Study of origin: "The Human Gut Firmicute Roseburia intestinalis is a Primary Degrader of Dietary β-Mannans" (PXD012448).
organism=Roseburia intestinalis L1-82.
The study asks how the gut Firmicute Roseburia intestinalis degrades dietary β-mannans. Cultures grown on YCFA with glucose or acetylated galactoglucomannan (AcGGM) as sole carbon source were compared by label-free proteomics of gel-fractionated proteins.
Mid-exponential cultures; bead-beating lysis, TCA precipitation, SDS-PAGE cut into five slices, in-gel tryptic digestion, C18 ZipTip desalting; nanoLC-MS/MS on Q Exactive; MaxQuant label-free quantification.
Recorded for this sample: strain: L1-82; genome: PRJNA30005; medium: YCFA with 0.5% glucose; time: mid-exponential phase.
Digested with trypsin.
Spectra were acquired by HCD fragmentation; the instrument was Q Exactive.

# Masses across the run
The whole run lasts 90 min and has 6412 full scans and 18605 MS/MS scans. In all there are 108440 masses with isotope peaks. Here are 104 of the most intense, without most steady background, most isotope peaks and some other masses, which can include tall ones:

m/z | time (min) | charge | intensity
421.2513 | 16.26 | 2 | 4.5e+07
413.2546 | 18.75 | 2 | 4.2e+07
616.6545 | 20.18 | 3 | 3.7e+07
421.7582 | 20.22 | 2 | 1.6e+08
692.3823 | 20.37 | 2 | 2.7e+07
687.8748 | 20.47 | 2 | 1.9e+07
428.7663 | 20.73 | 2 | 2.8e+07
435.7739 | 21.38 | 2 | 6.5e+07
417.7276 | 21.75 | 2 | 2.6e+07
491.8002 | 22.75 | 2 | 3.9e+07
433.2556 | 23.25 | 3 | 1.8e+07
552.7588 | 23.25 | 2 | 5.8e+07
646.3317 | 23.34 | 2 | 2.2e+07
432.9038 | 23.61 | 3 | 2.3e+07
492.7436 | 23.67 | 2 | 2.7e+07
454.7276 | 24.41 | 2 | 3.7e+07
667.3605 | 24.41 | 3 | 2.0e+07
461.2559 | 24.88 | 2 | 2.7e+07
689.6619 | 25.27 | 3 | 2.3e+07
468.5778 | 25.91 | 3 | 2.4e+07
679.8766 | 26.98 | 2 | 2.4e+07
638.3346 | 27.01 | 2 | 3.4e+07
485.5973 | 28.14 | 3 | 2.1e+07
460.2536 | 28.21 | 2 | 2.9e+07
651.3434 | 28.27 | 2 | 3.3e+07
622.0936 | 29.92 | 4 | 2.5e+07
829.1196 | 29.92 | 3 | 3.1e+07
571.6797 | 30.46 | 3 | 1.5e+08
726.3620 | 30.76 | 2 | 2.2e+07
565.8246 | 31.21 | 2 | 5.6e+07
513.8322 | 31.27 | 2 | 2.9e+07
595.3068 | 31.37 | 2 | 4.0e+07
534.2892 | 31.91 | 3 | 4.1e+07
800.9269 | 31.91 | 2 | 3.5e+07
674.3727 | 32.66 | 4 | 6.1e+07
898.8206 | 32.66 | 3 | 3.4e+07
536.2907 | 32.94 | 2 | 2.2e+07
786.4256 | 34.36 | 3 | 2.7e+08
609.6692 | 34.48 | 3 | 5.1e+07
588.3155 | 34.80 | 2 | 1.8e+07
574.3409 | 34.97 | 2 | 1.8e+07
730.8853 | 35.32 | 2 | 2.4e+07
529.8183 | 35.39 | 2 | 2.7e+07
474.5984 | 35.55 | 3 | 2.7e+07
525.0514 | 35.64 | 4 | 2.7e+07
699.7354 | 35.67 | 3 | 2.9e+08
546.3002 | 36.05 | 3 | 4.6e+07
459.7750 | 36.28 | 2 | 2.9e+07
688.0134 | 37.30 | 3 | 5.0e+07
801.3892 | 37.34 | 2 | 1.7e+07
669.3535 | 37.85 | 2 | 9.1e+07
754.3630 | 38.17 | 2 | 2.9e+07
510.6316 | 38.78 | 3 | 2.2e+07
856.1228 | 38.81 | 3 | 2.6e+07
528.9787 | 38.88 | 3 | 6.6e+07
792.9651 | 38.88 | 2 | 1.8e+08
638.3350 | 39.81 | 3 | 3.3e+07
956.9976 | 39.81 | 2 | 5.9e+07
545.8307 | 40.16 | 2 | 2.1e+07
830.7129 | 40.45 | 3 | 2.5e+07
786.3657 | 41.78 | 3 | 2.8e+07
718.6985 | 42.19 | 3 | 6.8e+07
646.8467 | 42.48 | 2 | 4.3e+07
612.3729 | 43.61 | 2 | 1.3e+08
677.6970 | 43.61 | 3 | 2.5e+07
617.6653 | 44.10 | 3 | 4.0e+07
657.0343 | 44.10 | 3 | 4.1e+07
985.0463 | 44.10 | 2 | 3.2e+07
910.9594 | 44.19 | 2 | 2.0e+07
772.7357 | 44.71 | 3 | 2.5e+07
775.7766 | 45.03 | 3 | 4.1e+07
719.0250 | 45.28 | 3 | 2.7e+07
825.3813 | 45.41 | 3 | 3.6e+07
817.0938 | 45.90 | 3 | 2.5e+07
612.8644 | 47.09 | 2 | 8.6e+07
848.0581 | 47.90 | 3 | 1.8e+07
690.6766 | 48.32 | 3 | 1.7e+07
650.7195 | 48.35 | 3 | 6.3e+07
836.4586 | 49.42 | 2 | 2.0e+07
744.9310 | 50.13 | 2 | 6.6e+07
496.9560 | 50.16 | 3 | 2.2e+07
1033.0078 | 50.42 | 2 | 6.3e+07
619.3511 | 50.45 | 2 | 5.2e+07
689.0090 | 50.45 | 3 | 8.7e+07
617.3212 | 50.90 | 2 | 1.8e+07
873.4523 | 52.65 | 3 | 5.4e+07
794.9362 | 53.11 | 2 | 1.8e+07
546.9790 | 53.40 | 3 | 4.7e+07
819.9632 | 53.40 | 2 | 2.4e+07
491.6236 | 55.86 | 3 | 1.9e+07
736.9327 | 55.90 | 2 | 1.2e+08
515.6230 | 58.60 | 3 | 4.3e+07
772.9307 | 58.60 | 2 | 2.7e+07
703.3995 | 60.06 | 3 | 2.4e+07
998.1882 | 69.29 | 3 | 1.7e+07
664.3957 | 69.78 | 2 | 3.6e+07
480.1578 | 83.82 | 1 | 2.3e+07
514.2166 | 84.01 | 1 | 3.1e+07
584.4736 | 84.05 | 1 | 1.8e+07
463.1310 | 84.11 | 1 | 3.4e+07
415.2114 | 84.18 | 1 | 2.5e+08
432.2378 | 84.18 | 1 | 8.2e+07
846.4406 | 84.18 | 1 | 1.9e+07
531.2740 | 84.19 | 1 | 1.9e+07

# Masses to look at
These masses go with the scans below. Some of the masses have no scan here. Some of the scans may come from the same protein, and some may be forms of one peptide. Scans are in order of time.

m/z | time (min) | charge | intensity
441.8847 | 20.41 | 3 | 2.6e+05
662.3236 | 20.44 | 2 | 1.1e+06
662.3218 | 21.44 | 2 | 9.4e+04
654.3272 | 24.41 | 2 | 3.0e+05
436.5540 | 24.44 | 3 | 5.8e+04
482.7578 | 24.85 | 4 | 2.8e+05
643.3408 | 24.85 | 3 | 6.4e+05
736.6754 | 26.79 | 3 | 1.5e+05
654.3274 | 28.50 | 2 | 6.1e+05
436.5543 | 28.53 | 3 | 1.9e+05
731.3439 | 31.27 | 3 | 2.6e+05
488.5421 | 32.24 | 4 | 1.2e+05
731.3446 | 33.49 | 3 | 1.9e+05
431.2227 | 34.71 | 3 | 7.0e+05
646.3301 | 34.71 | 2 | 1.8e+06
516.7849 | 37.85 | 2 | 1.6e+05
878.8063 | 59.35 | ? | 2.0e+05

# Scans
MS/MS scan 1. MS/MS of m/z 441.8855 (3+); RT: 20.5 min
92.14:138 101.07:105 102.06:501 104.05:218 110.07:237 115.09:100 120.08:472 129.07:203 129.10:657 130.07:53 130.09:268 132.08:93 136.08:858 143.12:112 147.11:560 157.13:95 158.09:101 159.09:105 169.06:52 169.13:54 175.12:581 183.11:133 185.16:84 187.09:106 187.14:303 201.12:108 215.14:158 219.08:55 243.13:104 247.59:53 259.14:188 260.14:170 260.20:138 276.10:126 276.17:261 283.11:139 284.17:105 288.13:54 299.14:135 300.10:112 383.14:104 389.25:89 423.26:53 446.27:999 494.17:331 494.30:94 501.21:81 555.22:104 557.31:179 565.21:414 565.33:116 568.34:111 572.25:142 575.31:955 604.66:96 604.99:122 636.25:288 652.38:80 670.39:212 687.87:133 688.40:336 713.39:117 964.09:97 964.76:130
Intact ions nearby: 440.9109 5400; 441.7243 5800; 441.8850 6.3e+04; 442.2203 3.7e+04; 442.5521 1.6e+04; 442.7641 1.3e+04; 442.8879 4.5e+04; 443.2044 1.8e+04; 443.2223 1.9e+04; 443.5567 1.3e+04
Marked peaks: 101.07 (immonium Q), 102.06 (immonium E), 104.05 (immonium M), 158.09 (y1-NH3), 175.12 (y1), 219.08 (b2), 259.14 (y2-NH3), 276.17 (y2), 389.25 (y3), 446.27 (y4), 494.17 (b4), 501.21 (b5-CH4SO), 557.31 (y5-H2O), 565.21 (b5), 572.25 (b6-CH4SO), 575.31 (y5), 636.25 (b6), 670.39 (y6-H2O), 688.40 (y6)
Peptide matches:
1) AM[+15.9949]M[+15.9949]QAAIEGLTR | 0.99

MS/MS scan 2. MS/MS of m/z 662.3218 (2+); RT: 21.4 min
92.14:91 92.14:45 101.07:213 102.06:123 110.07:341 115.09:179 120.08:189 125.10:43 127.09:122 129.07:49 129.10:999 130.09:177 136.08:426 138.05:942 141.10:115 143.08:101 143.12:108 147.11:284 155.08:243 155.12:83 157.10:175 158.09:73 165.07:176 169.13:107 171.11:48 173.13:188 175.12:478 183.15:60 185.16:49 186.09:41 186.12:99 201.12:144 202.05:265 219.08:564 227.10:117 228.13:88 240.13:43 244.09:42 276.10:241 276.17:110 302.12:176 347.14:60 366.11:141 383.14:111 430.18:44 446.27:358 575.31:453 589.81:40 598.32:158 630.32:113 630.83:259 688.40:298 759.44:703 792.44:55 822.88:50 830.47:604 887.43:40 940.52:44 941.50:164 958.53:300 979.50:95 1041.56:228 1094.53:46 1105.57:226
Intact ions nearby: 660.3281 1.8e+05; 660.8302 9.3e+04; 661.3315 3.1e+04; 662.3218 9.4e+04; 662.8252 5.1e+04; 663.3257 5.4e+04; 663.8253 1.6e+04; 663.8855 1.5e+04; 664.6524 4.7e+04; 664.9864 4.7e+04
Same neutral mass as scan 1, at another charge. The peaks in common include that scan's b2, y1, y2, y4, y5 and y6.
Marked peaks: 101.07 (immonium Q), 102.06 (immonium E), 155.08 (b2-CH4SO), 158.09 (y1-NH3), 175.12 (y1), 219.08 (b2), 276.17 (y2), 302.12 (b3-CH4SO), 347.14 (int M[+15.9949]QA), 366.11 (b3), 430.18 (b4-CH4SO), 446.27 (y4), 575.31 (y5), 630.32 (precursor-CH4SO^2), 688.40 (y6), 759.44 (y7), 830.47 (y8), 940.52 (y9-H2O), 941.50 (y9-NH3), 958.53 (y9), 1041.56 (y10-CH4SO), 1105.57 (y10)
Peptide matches:
1) AM[+15.9949]M[+15.9949]QAAIEGLTR | 0.99

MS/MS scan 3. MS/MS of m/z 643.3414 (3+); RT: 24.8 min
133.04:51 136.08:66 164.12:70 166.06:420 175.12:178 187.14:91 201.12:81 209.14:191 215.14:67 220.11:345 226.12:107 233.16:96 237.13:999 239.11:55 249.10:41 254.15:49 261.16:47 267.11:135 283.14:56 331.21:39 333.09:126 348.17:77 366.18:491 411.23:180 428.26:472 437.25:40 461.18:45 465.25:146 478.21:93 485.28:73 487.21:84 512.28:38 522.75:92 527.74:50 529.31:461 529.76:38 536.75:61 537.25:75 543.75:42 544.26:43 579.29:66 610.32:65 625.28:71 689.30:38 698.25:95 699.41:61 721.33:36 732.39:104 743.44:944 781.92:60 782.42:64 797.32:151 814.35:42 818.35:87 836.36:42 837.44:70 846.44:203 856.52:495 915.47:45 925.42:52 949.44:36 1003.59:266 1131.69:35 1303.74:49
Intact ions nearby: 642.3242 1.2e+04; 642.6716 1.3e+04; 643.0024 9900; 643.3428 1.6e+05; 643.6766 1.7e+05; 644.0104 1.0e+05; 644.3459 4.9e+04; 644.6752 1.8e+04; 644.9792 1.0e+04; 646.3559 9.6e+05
Marked peaks: 133.04 (immonium C(cam)), 175.12 (y1), 187.14 (int LT-CO), 209.14 (a2), 215.14 (int LT), 233.16 (int FL-CO), 237.13 (b2), 239.11 (int HE-CO), 249.10 (int HE-H2O), 254.15 (int PGV), 261.16 (int FL), 267.11 (int HE), 331.21 (y3), 333.09 (int C[+57.0215]GD), 348.17 (b3-H2O), 366.18 (b3), 411.23 (y4-NH3), 428.26 (y4), 437.25 (a4), 461.18 (int C[+57.0215]GDK), 465.25 (b4), 512.28 (y5-NH3), 527.74 (b9-H2O^2), 529.31 (y5), 536.75 (b9^2), 537.25 (b9^2 isotope), 610.32 (y16^3), 625.28 (b5), 732.39 (y13^2), 743.44 (y7), 781.92 (y14^2), 782.42 (y14^2 isotope), 797.32 (b7), 837.44 (y15-H2O^2), 846.44 (y15^2), 856.52 (y8), 925.42 (b8), 1003.59 (y9), 1131.69 (y10), 1303.74 (y12)
Peptide matches:
1) VHEVC[+57.0215]GDKFLTITPGVR | 0.99

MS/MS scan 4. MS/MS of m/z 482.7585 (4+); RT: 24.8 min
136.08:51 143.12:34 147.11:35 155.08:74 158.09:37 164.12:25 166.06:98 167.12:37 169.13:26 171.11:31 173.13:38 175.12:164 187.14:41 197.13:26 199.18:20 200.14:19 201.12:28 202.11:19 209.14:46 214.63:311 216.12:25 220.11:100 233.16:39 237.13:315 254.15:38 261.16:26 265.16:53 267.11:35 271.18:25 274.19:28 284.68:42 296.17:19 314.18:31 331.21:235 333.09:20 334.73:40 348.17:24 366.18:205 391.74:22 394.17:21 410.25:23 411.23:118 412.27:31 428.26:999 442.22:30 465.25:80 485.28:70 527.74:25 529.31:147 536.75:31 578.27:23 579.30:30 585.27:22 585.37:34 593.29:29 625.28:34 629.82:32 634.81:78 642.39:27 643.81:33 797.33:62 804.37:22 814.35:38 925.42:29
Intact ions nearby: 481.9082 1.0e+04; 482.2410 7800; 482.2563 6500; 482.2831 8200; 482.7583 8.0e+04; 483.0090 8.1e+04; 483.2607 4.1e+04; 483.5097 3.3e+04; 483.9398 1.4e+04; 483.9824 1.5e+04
The same neutral mass as scan 3, at another charge and at about the same time. Shared peaks include scan 3's b5, b7, b8, b9^2, y1, y3, y4 and y5.
Marked peaks: 155.08 (int PG), 158.09 (y1-NH3), 175.12 (y1), 209.14 (a2), 214.63 (y4^2), 233.16 (int FL-CO), 237.13 (b2), 254.15 (int PGV), 261.16 (int FL), 265.16 (y5^2), 267.11 (int HE), 274.19 (y2), 314.18 (y3-NH3), 331.21 (y3), 333.09 (int C[+57.0215]GD), 348.17 (b3-H2O), 366.18 (b3), 410.25 (y4-H2O), 411.23 (y4-NH3), 428.26 (y4), 465.25 (b4), 527.74 (b9-H2O^2), 529.31 (y5), 536.75 (b9^2), 593.29 (b10^2), 625.28 (b5), 634.81 (b11-H2O^2), 642.39 (y6), 643.81 (b11^2), 797.33 (b7), 925.42 (b8)
Peptide matches:
1) VHEVC[+57.0215]GDKFLTITPGVR | 0.99

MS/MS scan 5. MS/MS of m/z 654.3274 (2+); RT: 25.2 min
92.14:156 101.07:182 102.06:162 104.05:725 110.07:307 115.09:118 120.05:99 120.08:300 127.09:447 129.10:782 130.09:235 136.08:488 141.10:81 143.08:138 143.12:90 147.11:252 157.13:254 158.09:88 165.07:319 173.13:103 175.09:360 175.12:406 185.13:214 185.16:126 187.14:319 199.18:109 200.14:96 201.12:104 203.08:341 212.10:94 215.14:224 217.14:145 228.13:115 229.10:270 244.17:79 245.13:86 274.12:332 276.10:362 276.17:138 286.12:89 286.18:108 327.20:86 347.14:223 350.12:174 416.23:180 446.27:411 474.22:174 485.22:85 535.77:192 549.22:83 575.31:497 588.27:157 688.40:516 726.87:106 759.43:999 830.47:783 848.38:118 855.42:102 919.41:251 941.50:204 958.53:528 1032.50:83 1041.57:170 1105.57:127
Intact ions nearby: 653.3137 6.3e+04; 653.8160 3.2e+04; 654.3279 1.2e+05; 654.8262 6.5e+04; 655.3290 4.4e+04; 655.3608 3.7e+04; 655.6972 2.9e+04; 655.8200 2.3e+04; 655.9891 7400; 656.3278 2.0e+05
Relative to scan 2, this peptide measures about 15.99 Da lighter. Shared peaks include that scan's y2, y4, y5, y6, y7, y8, y9 and y10. Shifted by that mass: scan 2's b2 to 203.08, b3 to 350.12.
Marked peaks: 101.07 (immonium Q), 102.06 (immonium E), 104.05 (immonium M), 115.09 (int AA-CO), 143.08 (int AA), 157.13 (int AI-CO), 158.09 (y1-NH3), 175.09 (a2), 175.12 (y1), 185.13 (int AI), 187.14 (int LT-CO), 203.08 (b2), 215.14 (int LT), 276.10 (int M[+15.9949]Q), 276.17 (y2), 286.12 (b3-CH4SO), 347.14 (int M[+15.9949]QA), 350.12 (b3), 446.27 (y4), 485.22 (b5-CH4SO), 549.22 (b5), 575.31 (y5), 688.40 (y6), 759.43 (y7), 830.47 (y8), 941.50 (y9-NH3), 958.53 (y9), 1041.57 (y10-CH4SO), 1105.57 (y10)
Peptide matches:
1) AMM[+15.9949]QAAIEGLTR | 0.99

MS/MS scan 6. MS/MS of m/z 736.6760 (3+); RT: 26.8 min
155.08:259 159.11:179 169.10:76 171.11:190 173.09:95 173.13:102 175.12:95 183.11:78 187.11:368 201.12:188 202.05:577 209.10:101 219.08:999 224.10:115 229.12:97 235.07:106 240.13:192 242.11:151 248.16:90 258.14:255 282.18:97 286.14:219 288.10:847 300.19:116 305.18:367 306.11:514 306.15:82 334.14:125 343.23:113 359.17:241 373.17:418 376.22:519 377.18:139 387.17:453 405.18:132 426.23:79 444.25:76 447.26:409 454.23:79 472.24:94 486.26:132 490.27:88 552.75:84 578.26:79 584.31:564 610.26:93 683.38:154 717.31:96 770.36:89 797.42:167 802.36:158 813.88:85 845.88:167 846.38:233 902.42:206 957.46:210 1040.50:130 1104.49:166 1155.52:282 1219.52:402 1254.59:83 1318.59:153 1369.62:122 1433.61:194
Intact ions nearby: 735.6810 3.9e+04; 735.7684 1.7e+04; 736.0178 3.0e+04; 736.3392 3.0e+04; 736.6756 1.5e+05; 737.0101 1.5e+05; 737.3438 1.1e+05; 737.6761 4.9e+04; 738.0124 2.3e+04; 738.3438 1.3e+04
Marked peaks: 155.08 (b2-CH4SO), 159.11 (int SV-CO), 169.10 (int SV-H2O), 171.11 (int GL), 173.13 (int LS-CO), 183.11 (int LS-H2O), 187.11 (int SV), 201.12 (int LS), 209.10 (int HA), 219.08 (b2), 229.12 (int LD), 235.07 (int M[+15.9949]S), 240.13 (int LSG-H2O), 242.11 (b3-CH4SO), 248.16 (y2), 258.14 (int LSG), 282.18 (int SVL-H2O), 286.14 (int GLD), 288.10 (b3-H2O), 300.19 (int SVL), 305.18 (y3), 306.11 (b3), 334.14 (int M[+15.9949]SV), 373.17 (int SGLD), 376.22 (y4), 377.18 (a4), 387.17 (b4-H2O), 405.18 (b4), 447.26 (y5), 552.75 (y10^2), 578.26 (y11-CH4SO^2), 584.31 (y6), 610.26 (y11^2), 683.38 (y7), 717.31 (y13^2), 770.36 (y15-CH4SO^2), 797.42 (y8), 802.36 (y15^2), 813.88 (y16-CH4SO^2), 845.88 (y16^2), 846.38 (y16^2 isotope), 902.42 (y17^2), 957.46 (y9), 1040.50 (y10-CH4SO), 1104.49 (y10), 1155.52 (y11-CH4SO), 1219.52 (y11), 1254.59 (y12-CH4SO), 1318.59 (y12), 1369.62 (y13-CH4SO), 1433.61 (y13)
Peptide matches:
1) AM[+15.9949]SVLSGLDVDM[+15.9949]C[+57.0215]NVHAAGTK | 0.99

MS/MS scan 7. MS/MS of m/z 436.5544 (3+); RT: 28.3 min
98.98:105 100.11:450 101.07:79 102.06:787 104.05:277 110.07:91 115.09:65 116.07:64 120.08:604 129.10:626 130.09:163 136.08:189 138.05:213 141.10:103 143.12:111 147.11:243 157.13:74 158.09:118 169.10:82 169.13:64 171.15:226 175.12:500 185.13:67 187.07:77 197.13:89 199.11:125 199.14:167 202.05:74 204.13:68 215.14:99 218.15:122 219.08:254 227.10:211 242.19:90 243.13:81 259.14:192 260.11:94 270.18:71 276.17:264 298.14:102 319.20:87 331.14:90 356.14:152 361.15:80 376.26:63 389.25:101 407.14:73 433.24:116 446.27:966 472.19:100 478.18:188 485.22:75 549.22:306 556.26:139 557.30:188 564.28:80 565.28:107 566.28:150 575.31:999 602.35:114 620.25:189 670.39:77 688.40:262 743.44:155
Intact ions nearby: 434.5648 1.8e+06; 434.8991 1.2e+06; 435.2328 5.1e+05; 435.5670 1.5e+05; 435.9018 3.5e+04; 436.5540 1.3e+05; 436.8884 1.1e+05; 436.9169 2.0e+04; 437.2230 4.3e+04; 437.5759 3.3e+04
Same neutral mass as scan 5, in a different charge state, but 3 min later. A modification may sit on another residue here, which would move the fragments between the two sites. Recurring here: scan 5's b5, y1, y2, y4, y5 and y6.
Marked peaks: 101.07 (immonium Q), 102.06 (immonium E), 104.05 (immonium M), 158.09 (y1-NH3), 175.12 (y1), 219.08 (b2), 259.14 (y2-NH3), 276.17 (y2), 331.14 (int MQA), 389.25 (y3), 407.14 (int M[+15.9949]MQ), 446.27 (y4), 478.18 (b4), 485.22 (b5-CH4SO), 549.22 (b5), 556.26 (b6-CH4SO), 557.30 (y5-H2O), 575.31 (y5), 620.25 (b6), 670.39 (y6-H2O), 688.40 (y6)
Peptide matches:
1) AM[+15.9949]MQAAIEGLTR | 0.98

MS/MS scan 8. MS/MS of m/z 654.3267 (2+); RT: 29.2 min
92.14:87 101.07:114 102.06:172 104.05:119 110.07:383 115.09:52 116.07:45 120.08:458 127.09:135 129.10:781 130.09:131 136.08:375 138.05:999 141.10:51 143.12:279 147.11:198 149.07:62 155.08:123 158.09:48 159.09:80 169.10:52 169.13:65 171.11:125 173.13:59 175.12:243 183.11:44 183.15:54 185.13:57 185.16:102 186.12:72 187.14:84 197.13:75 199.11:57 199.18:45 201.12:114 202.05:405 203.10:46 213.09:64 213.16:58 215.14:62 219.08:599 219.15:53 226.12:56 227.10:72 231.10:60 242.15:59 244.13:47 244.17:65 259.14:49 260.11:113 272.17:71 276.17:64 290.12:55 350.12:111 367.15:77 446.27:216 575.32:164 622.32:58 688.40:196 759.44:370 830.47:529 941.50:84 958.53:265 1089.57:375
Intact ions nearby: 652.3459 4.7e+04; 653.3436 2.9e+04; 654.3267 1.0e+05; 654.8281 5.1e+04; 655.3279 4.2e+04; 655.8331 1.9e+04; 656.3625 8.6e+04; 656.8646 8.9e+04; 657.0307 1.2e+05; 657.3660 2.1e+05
Same precursor as scan 5, but 4 min later. A modification may sit on another residue here, which would move the fragments between the two sites. Shared peaks include that scan's y1, y2, y4, y5, y6, y7, y8 and y9.
Marked peaks: 101.07 (immonium Q), 102.06 (immonium E), 104.05 (immonium M), 155.08 (b2-CH4SO), 158.09 (y1-NH3), 175.12 (y1), 219.08 (b2), 259.14 (y2-NH3), 276.17 (y2), 350.12 (b3), 446.27 (y4), 575.32 (y5), 622.32 (precursor-CH4SO^2), 688.40 (y6), 759.44 (y7), 830.47 (y8), 941.50 (y9-NH3), 958.53 (y9), 1089.57 (y10)
Peptide matches:
1) AM[+15.9949]MQAAIEGLTR | 0.99

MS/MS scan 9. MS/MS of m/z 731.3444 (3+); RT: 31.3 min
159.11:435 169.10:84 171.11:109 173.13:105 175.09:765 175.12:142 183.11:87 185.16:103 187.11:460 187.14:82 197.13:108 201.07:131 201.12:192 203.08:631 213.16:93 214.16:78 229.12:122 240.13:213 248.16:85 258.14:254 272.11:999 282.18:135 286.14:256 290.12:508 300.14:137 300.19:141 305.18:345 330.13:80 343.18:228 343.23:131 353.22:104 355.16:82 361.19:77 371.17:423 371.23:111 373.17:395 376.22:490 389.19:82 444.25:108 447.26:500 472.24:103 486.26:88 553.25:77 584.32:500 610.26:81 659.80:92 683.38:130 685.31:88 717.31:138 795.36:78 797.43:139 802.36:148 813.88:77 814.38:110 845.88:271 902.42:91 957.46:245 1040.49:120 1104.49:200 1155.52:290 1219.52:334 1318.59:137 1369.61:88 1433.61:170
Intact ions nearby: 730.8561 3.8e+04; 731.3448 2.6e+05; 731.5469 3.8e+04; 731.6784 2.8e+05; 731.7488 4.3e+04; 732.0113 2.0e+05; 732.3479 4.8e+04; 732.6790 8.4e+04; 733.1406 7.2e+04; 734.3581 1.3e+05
Compared with scan 6, this peptide measures about 15.99 Da lighter. Recurring here: that scan's y11, y11^2, y12, y13, y13^2, y15^2, y16^2 and y17^2. Shifted by that mass: that scan's b2 to 203.08, b3 to 290.12, b4 to 389.19.
Marked peaks: 159.11 (int SV-CO), 169.10 (int SV-H2O), 171.11 (int GL), 173.13 (int LS-CO), 175.09 (a2), 183.11 (int LS-H2O), 185.16 (int VL-CO), 187.11 (int SV), 201.12 (int LS), 203.08 (b2), 213.16 (int VL), 229.12 (int LD), 240.13 (int LSG-H2O), 248.16 (y2), 258.14 (int LSG), 272.11 (b3-H2O), 282.18 (int SVL-H2O), 286.14 (int GLD), 290.12 (b3), 300.19 (int SVL), 305.18 (y3), 330.13 (int DVD), 361.19 (a4), 371.17 (b4-H2O), 371.23 (int LSGL), 373.17 (int SGLD), 376.22 (y4), 389.19 (b4), 447.26 (y5), 584.32 (y6), 610.26 (y11^2), 659.80 (y12^2), 683.38 (y7), 685.31 (y13-CH4SO^2), 717.31 (y13^2), 797.43 (y8), 802.36 (y15^2), 813.88 (y16-CH4SO^2), 814.38 (y16-CH4SO^2 isotope), 845.88 (y16^2), 902.42 (y17^2), 957.46 (y9), 1040.49 (y10-CH4SO), 1104.49 (y10), 1155.52 (y11-CH4SO), 1219.52 (y11), 1318.59 (y12), 1369.61 (y13-CH4SO), 1433.61 (y13)
Peptide matches:
1) AMSVLSGLDVDM[+15.9949]C[+57.0215]NVHAAGTK | 0.99

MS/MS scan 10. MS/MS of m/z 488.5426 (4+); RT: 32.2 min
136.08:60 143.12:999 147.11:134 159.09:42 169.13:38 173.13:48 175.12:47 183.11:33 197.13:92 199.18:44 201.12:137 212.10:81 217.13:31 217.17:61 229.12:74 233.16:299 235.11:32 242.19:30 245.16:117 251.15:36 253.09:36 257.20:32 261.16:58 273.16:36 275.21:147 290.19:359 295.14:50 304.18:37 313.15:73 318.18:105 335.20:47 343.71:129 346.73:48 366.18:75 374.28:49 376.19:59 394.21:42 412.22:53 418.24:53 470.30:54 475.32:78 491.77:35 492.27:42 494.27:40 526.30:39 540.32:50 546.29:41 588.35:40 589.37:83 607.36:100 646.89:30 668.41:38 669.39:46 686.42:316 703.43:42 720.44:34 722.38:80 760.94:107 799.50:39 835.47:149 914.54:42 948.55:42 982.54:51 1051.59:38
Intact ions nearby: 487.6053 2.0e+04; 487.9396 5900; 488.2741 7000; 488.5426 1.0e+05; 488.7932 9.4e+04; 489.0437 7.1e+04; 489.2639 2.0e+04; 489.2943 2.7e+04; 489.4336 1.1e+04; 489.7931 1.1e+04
Marked peaks: 143.12 (a1), 147.11 (y1), 173.13 (int TV-CO), 183.11 (int TV-H2O), 197.13 (y5^3), 201.12 (int TV), 212.10 (int PN), 229.12 (int LD), 233.16 (int FL-CO), 242.19 (int LK), 251.15 (int LH), 253.09 (int HD), 257.20 (y2-H2O), 261.16 (int FL), 275.21 (y2), 290.19 (a2), 295.14 (int PNT-H2O), 313.15 (int PNT), 318.18 (b2), 335.20 (y6-NH3^2), 343.71 (y6^2), 366.18 (int LHD), 374.28 (y3), 376.19 (int FLD), 412.22 (int PNTV), 470.30 (int LDLK), 475.32 (y4), 494.27 (int KLHD), 526.30 (y9^2), 540.32 (int PNTVK), 546.29 (b4), 589.37 (y5), 646.89 (y11^2), 668.41 (y6-H2O), 669.39 (y6-NH3), 686.42 (y6), 703.43 (y12^2), 760.94 (y13^2), 799.50 (y7), 914.54 (y8), 1051.59 (y9)
Peptide matches:
1) [+57.0215]-IFLDLKLHDIPNTVKK | 0.70

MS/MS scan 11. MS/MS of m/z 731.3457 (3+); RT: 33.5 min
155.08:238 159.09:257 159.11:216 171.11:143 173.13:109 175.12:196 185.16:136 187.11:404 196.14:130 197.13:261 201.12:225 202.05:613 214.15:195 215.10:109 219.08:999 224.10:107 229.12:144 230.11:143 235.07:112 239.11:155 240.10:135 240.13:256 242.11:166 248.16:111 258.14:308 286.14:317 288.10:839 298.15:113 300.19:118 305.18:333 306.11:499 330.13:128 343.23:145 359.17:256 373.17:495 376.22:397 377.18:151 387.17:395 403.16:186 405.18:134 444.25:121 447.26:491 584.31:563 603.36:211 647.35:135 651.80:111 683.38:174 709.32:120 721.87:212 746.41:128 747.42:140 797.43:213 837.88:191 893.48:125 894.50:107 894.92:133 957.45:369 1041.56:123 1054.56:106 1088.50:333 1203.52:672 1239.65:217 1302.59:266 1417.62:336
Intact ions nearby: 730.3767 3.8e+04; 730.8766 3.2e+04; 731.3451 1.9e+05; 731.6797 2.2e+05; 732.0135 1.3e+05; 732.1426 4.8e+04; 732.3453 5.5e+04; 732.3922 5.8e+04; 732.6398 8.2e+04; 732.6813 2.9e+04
The same precursor as scan 9, but 2 min later. A modification may sit on another residue here, which would move the fragments between the two sites. The peaks in common include scan 9's y2, y3, y4, y5, y6, y7, y8 and y9.
Marked peaks: 155.08 (b2-CH4SO), 159.11 (int SV-CO), 171.11 (int GL), 173.13 (int LS-CO), 187.11 (int SV), 201.12 (int LS), 215.10 (int DV), 219.08 (b2), 229.12 (int LD), 230.11 (int AGT), 235.07 (int M[+15.9949]S), 240.13 (int LSG-H2O), 242.11 (b3-CH4SO), 248.16 (y2), 258.14 (int LSG), 286.14 (int GLD), 288.10 (b3-H2O), 300.19 (int SVL), 305.18 (y3), 306.11 (b3), 330.13 (int DVD), 373.17 (int SGLD), 376.22 (y4), 377.18 (a4), 387.17 (b4-H2O), 405.18 (b4), 447.26 (y5), 584.31 (y6), 651.80 (y12^2), 683.38 (y7), 709.32 (y13^2), 797.43 (y8), 837.88 (y16^2), 957.45 (y9), 1088.50 (y10), 1203.52 (y11), 1302.59 (y12), 1417.62 (y13)
Peptide matches:
1) AM[+15.9949]SVLSGLDVDMC[+57.0215]NVHAAGTK | 0.99

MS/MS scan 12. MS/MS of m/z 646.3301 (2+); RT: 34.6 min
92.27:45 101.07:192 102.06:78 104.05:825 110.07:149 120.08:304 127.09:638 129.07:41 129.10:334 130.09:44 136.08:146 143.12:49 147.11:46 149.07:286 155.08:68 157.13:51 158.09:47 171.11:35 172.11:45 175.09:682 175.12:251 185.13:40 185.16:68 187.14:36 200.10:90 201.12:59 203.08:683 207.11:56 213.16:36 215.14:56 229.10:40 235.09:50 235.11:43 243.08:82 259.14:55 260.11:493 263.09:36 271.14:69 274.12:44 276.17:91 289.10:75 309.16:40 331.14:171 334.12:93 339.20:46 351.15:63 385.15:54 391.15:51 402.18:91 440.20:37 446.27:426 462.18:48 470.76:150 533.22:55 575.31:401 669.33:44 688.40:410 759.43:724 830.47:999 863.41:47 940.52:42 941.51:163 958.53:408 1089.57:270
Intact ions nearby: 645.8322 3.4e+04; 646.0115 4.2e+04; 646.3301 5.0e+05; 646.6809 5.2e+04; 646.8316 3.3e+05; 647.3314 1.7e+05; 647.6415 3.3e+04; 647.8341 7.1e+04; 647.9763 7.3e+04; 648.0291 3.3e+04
Relative to scan 8, the neutral mass is about 15.99 Da lighter. Recurring here: scan 8's y2, y4, y5, y6, y7, y8, y9 and y10. Shifted by that mass: that scan's b2 to 203.08, b3 to 334.12.
Marked peaks: 101.07 (immonium Q), 102.06 (immonium E), 104.05 (immonium M), 143.12 (int GL-CO), 157.13 (int AI-CO), 158.09 (y1-NH3), 171.11 (int GL), 172.11 (int QA-CO), 175.09 (a2), 175.12 (y1), 185.13 (int AI), 187.14 (int LT-CO), 200.10 (int QA), 203.08 (b2), 215.14 (int LT), 235.09 (int MM-CO), 259.14 (y2-NH3), 260.11 (int MQ), 263.09 (int MM), 271.14 (int QAA), 276.17 (y2), 331.14 (int MQA), 334.12 (b3), 391.15 (int MMQ), 402.18 (int MQAA), 446.27 (y4), 462.18 (b4), 470.76 (y9-H2O^2), 533.22 (b5), 575.31 (y5), 688.40 (y6), 759.43 (y7), 830.47 (y8), 940.52 (y9-H2O), 941.51 (y9-NH3), 958.53 (y9), 1089.57 (y10)
Peptide matches:
1) AMMQAAIEGLTR | 0.99

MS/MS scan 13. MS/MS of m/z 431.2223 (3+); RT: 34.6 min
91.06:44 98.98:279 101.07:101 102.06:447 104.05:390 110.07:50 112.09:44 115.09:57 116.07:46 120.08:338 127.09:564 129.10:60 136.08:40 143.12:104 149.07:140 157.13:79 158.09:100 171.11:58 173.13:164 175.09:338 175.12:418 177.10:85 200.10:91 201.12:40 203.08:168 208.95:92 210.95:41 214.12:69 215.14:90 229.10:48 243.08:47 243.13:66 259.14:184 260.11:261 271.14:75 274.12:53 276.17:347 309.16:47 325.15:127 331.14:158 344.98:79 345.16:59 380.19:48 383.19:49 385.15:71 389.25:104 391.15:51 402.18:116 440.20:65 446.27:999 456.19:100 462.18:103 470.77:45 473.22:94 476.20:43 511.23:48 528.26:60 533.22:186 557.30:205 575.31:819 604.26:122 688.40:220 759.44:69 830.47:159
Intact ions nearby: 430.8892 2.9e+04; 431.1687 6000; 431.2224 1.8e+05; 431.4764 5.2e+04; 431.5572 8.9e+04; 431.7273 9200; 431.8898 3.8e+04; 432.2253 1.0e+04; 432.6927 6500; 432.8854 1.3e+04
The same neutral mass as scan 12, at another charge and at about the same time. Shared peaks include that scan's b5, y1, y2, y4, y5, y6, y7 and y8.
Marked peaks: 101.07 (immonium Q), 102.06 (immonium E), 104.05 (immonium M), 112.09 (immonium R-NH3), 143.12 (int GL-CO), 158.09 (y1-NH3), 171.11 (int GL), 175.09 (a2), 175.12 (y1), 200.10 (int QA), 203.08 (b2), 215.14 (int LT), 243.13 (int IE), 259.14 (y2-NH3), 260.11 (int MQ), 271.14 (int QAA), 276.17 (y2), 331.14 (int MQA), 389.25 (y3), 391.15 (int MMQ), 402.18 (int MQAA), 446.27 (y4), 462.18 (b4), 470.77 (y9-H2O^2), 533.22 (b5), 557.30 (y5-H2O), 575.31 (y5), 604.26 (b6), 688.40 (y6), 759.44 (y7), 830.47 (y8)
Peptide matches:
1) AMMQAAIEGLTR | 0.99

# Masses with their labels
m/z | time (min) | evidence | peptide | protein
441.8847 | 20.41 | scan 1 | AM[+15.9949]M[+15.9949]QAAIEGLTR | pyrF
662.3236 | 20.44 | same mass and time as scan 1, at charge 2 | AM[+15.9949]M[+15.9949]QAAIEGLTR | pyrF
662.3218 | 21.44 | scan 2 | AM[+15.9949]M[+15.9949]QAAIEGLTR | pyrF
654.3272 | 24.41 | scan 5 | AMM[+15.9949]QAAIEGLTR | pyrF
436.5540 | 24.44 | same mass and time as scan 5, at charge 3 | AMM[+15.9949]QAAIEGLTR | pyrF
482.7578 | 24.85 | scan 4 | VHEVC[+57.0215]GDKFLTITPGVR | pyrF
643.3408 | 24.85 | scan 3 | VHEVC[+57.0215]GDKFLTITPGVR | pyrF
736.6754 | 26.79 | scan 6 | AM[+15.9949]SVLSGLDVDM[+15.9949]C[+57.0215]NVHAAGTK | pyrF
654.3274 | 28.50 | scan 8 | AM[+15.9949]MQAAIEGLTR | pyrF
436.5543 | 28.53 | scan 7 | AM[+15.9949]MQAAIEGLTR | pyrF
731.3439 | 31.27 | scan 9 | AMSVLSGLDVDM[+15.9949]C[+57.0215]NVHAAGTK | pyrF
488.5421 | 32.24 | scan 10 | [+57.0215]-IFLDLKLHDIPNTVKK (uncertain) | pyrF, if the peptide is right
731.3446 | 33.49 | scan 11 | AM[+15.9949]SVLSGLDVDMC[+57.0215]NVHAAGTK | pyrF
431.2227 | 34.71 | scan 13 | AMMQAAIEGLTR | pyrF
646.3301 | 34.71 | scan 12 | AMMQAAIEGLTR | pyrF
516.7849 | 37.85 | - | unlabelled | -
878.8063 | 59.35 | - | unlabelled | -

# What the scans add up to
- Scans 1, 2, 3, 4, 5, 6, 7, 8, 9, 11, 12 and 13: 3 peptides of Orotidine 5'-phosphate decarboxylase (pyrF, C7GD17). These scans cover residues 72-104 and 165-181 of its 232 residues. Scan 10 may belong here too.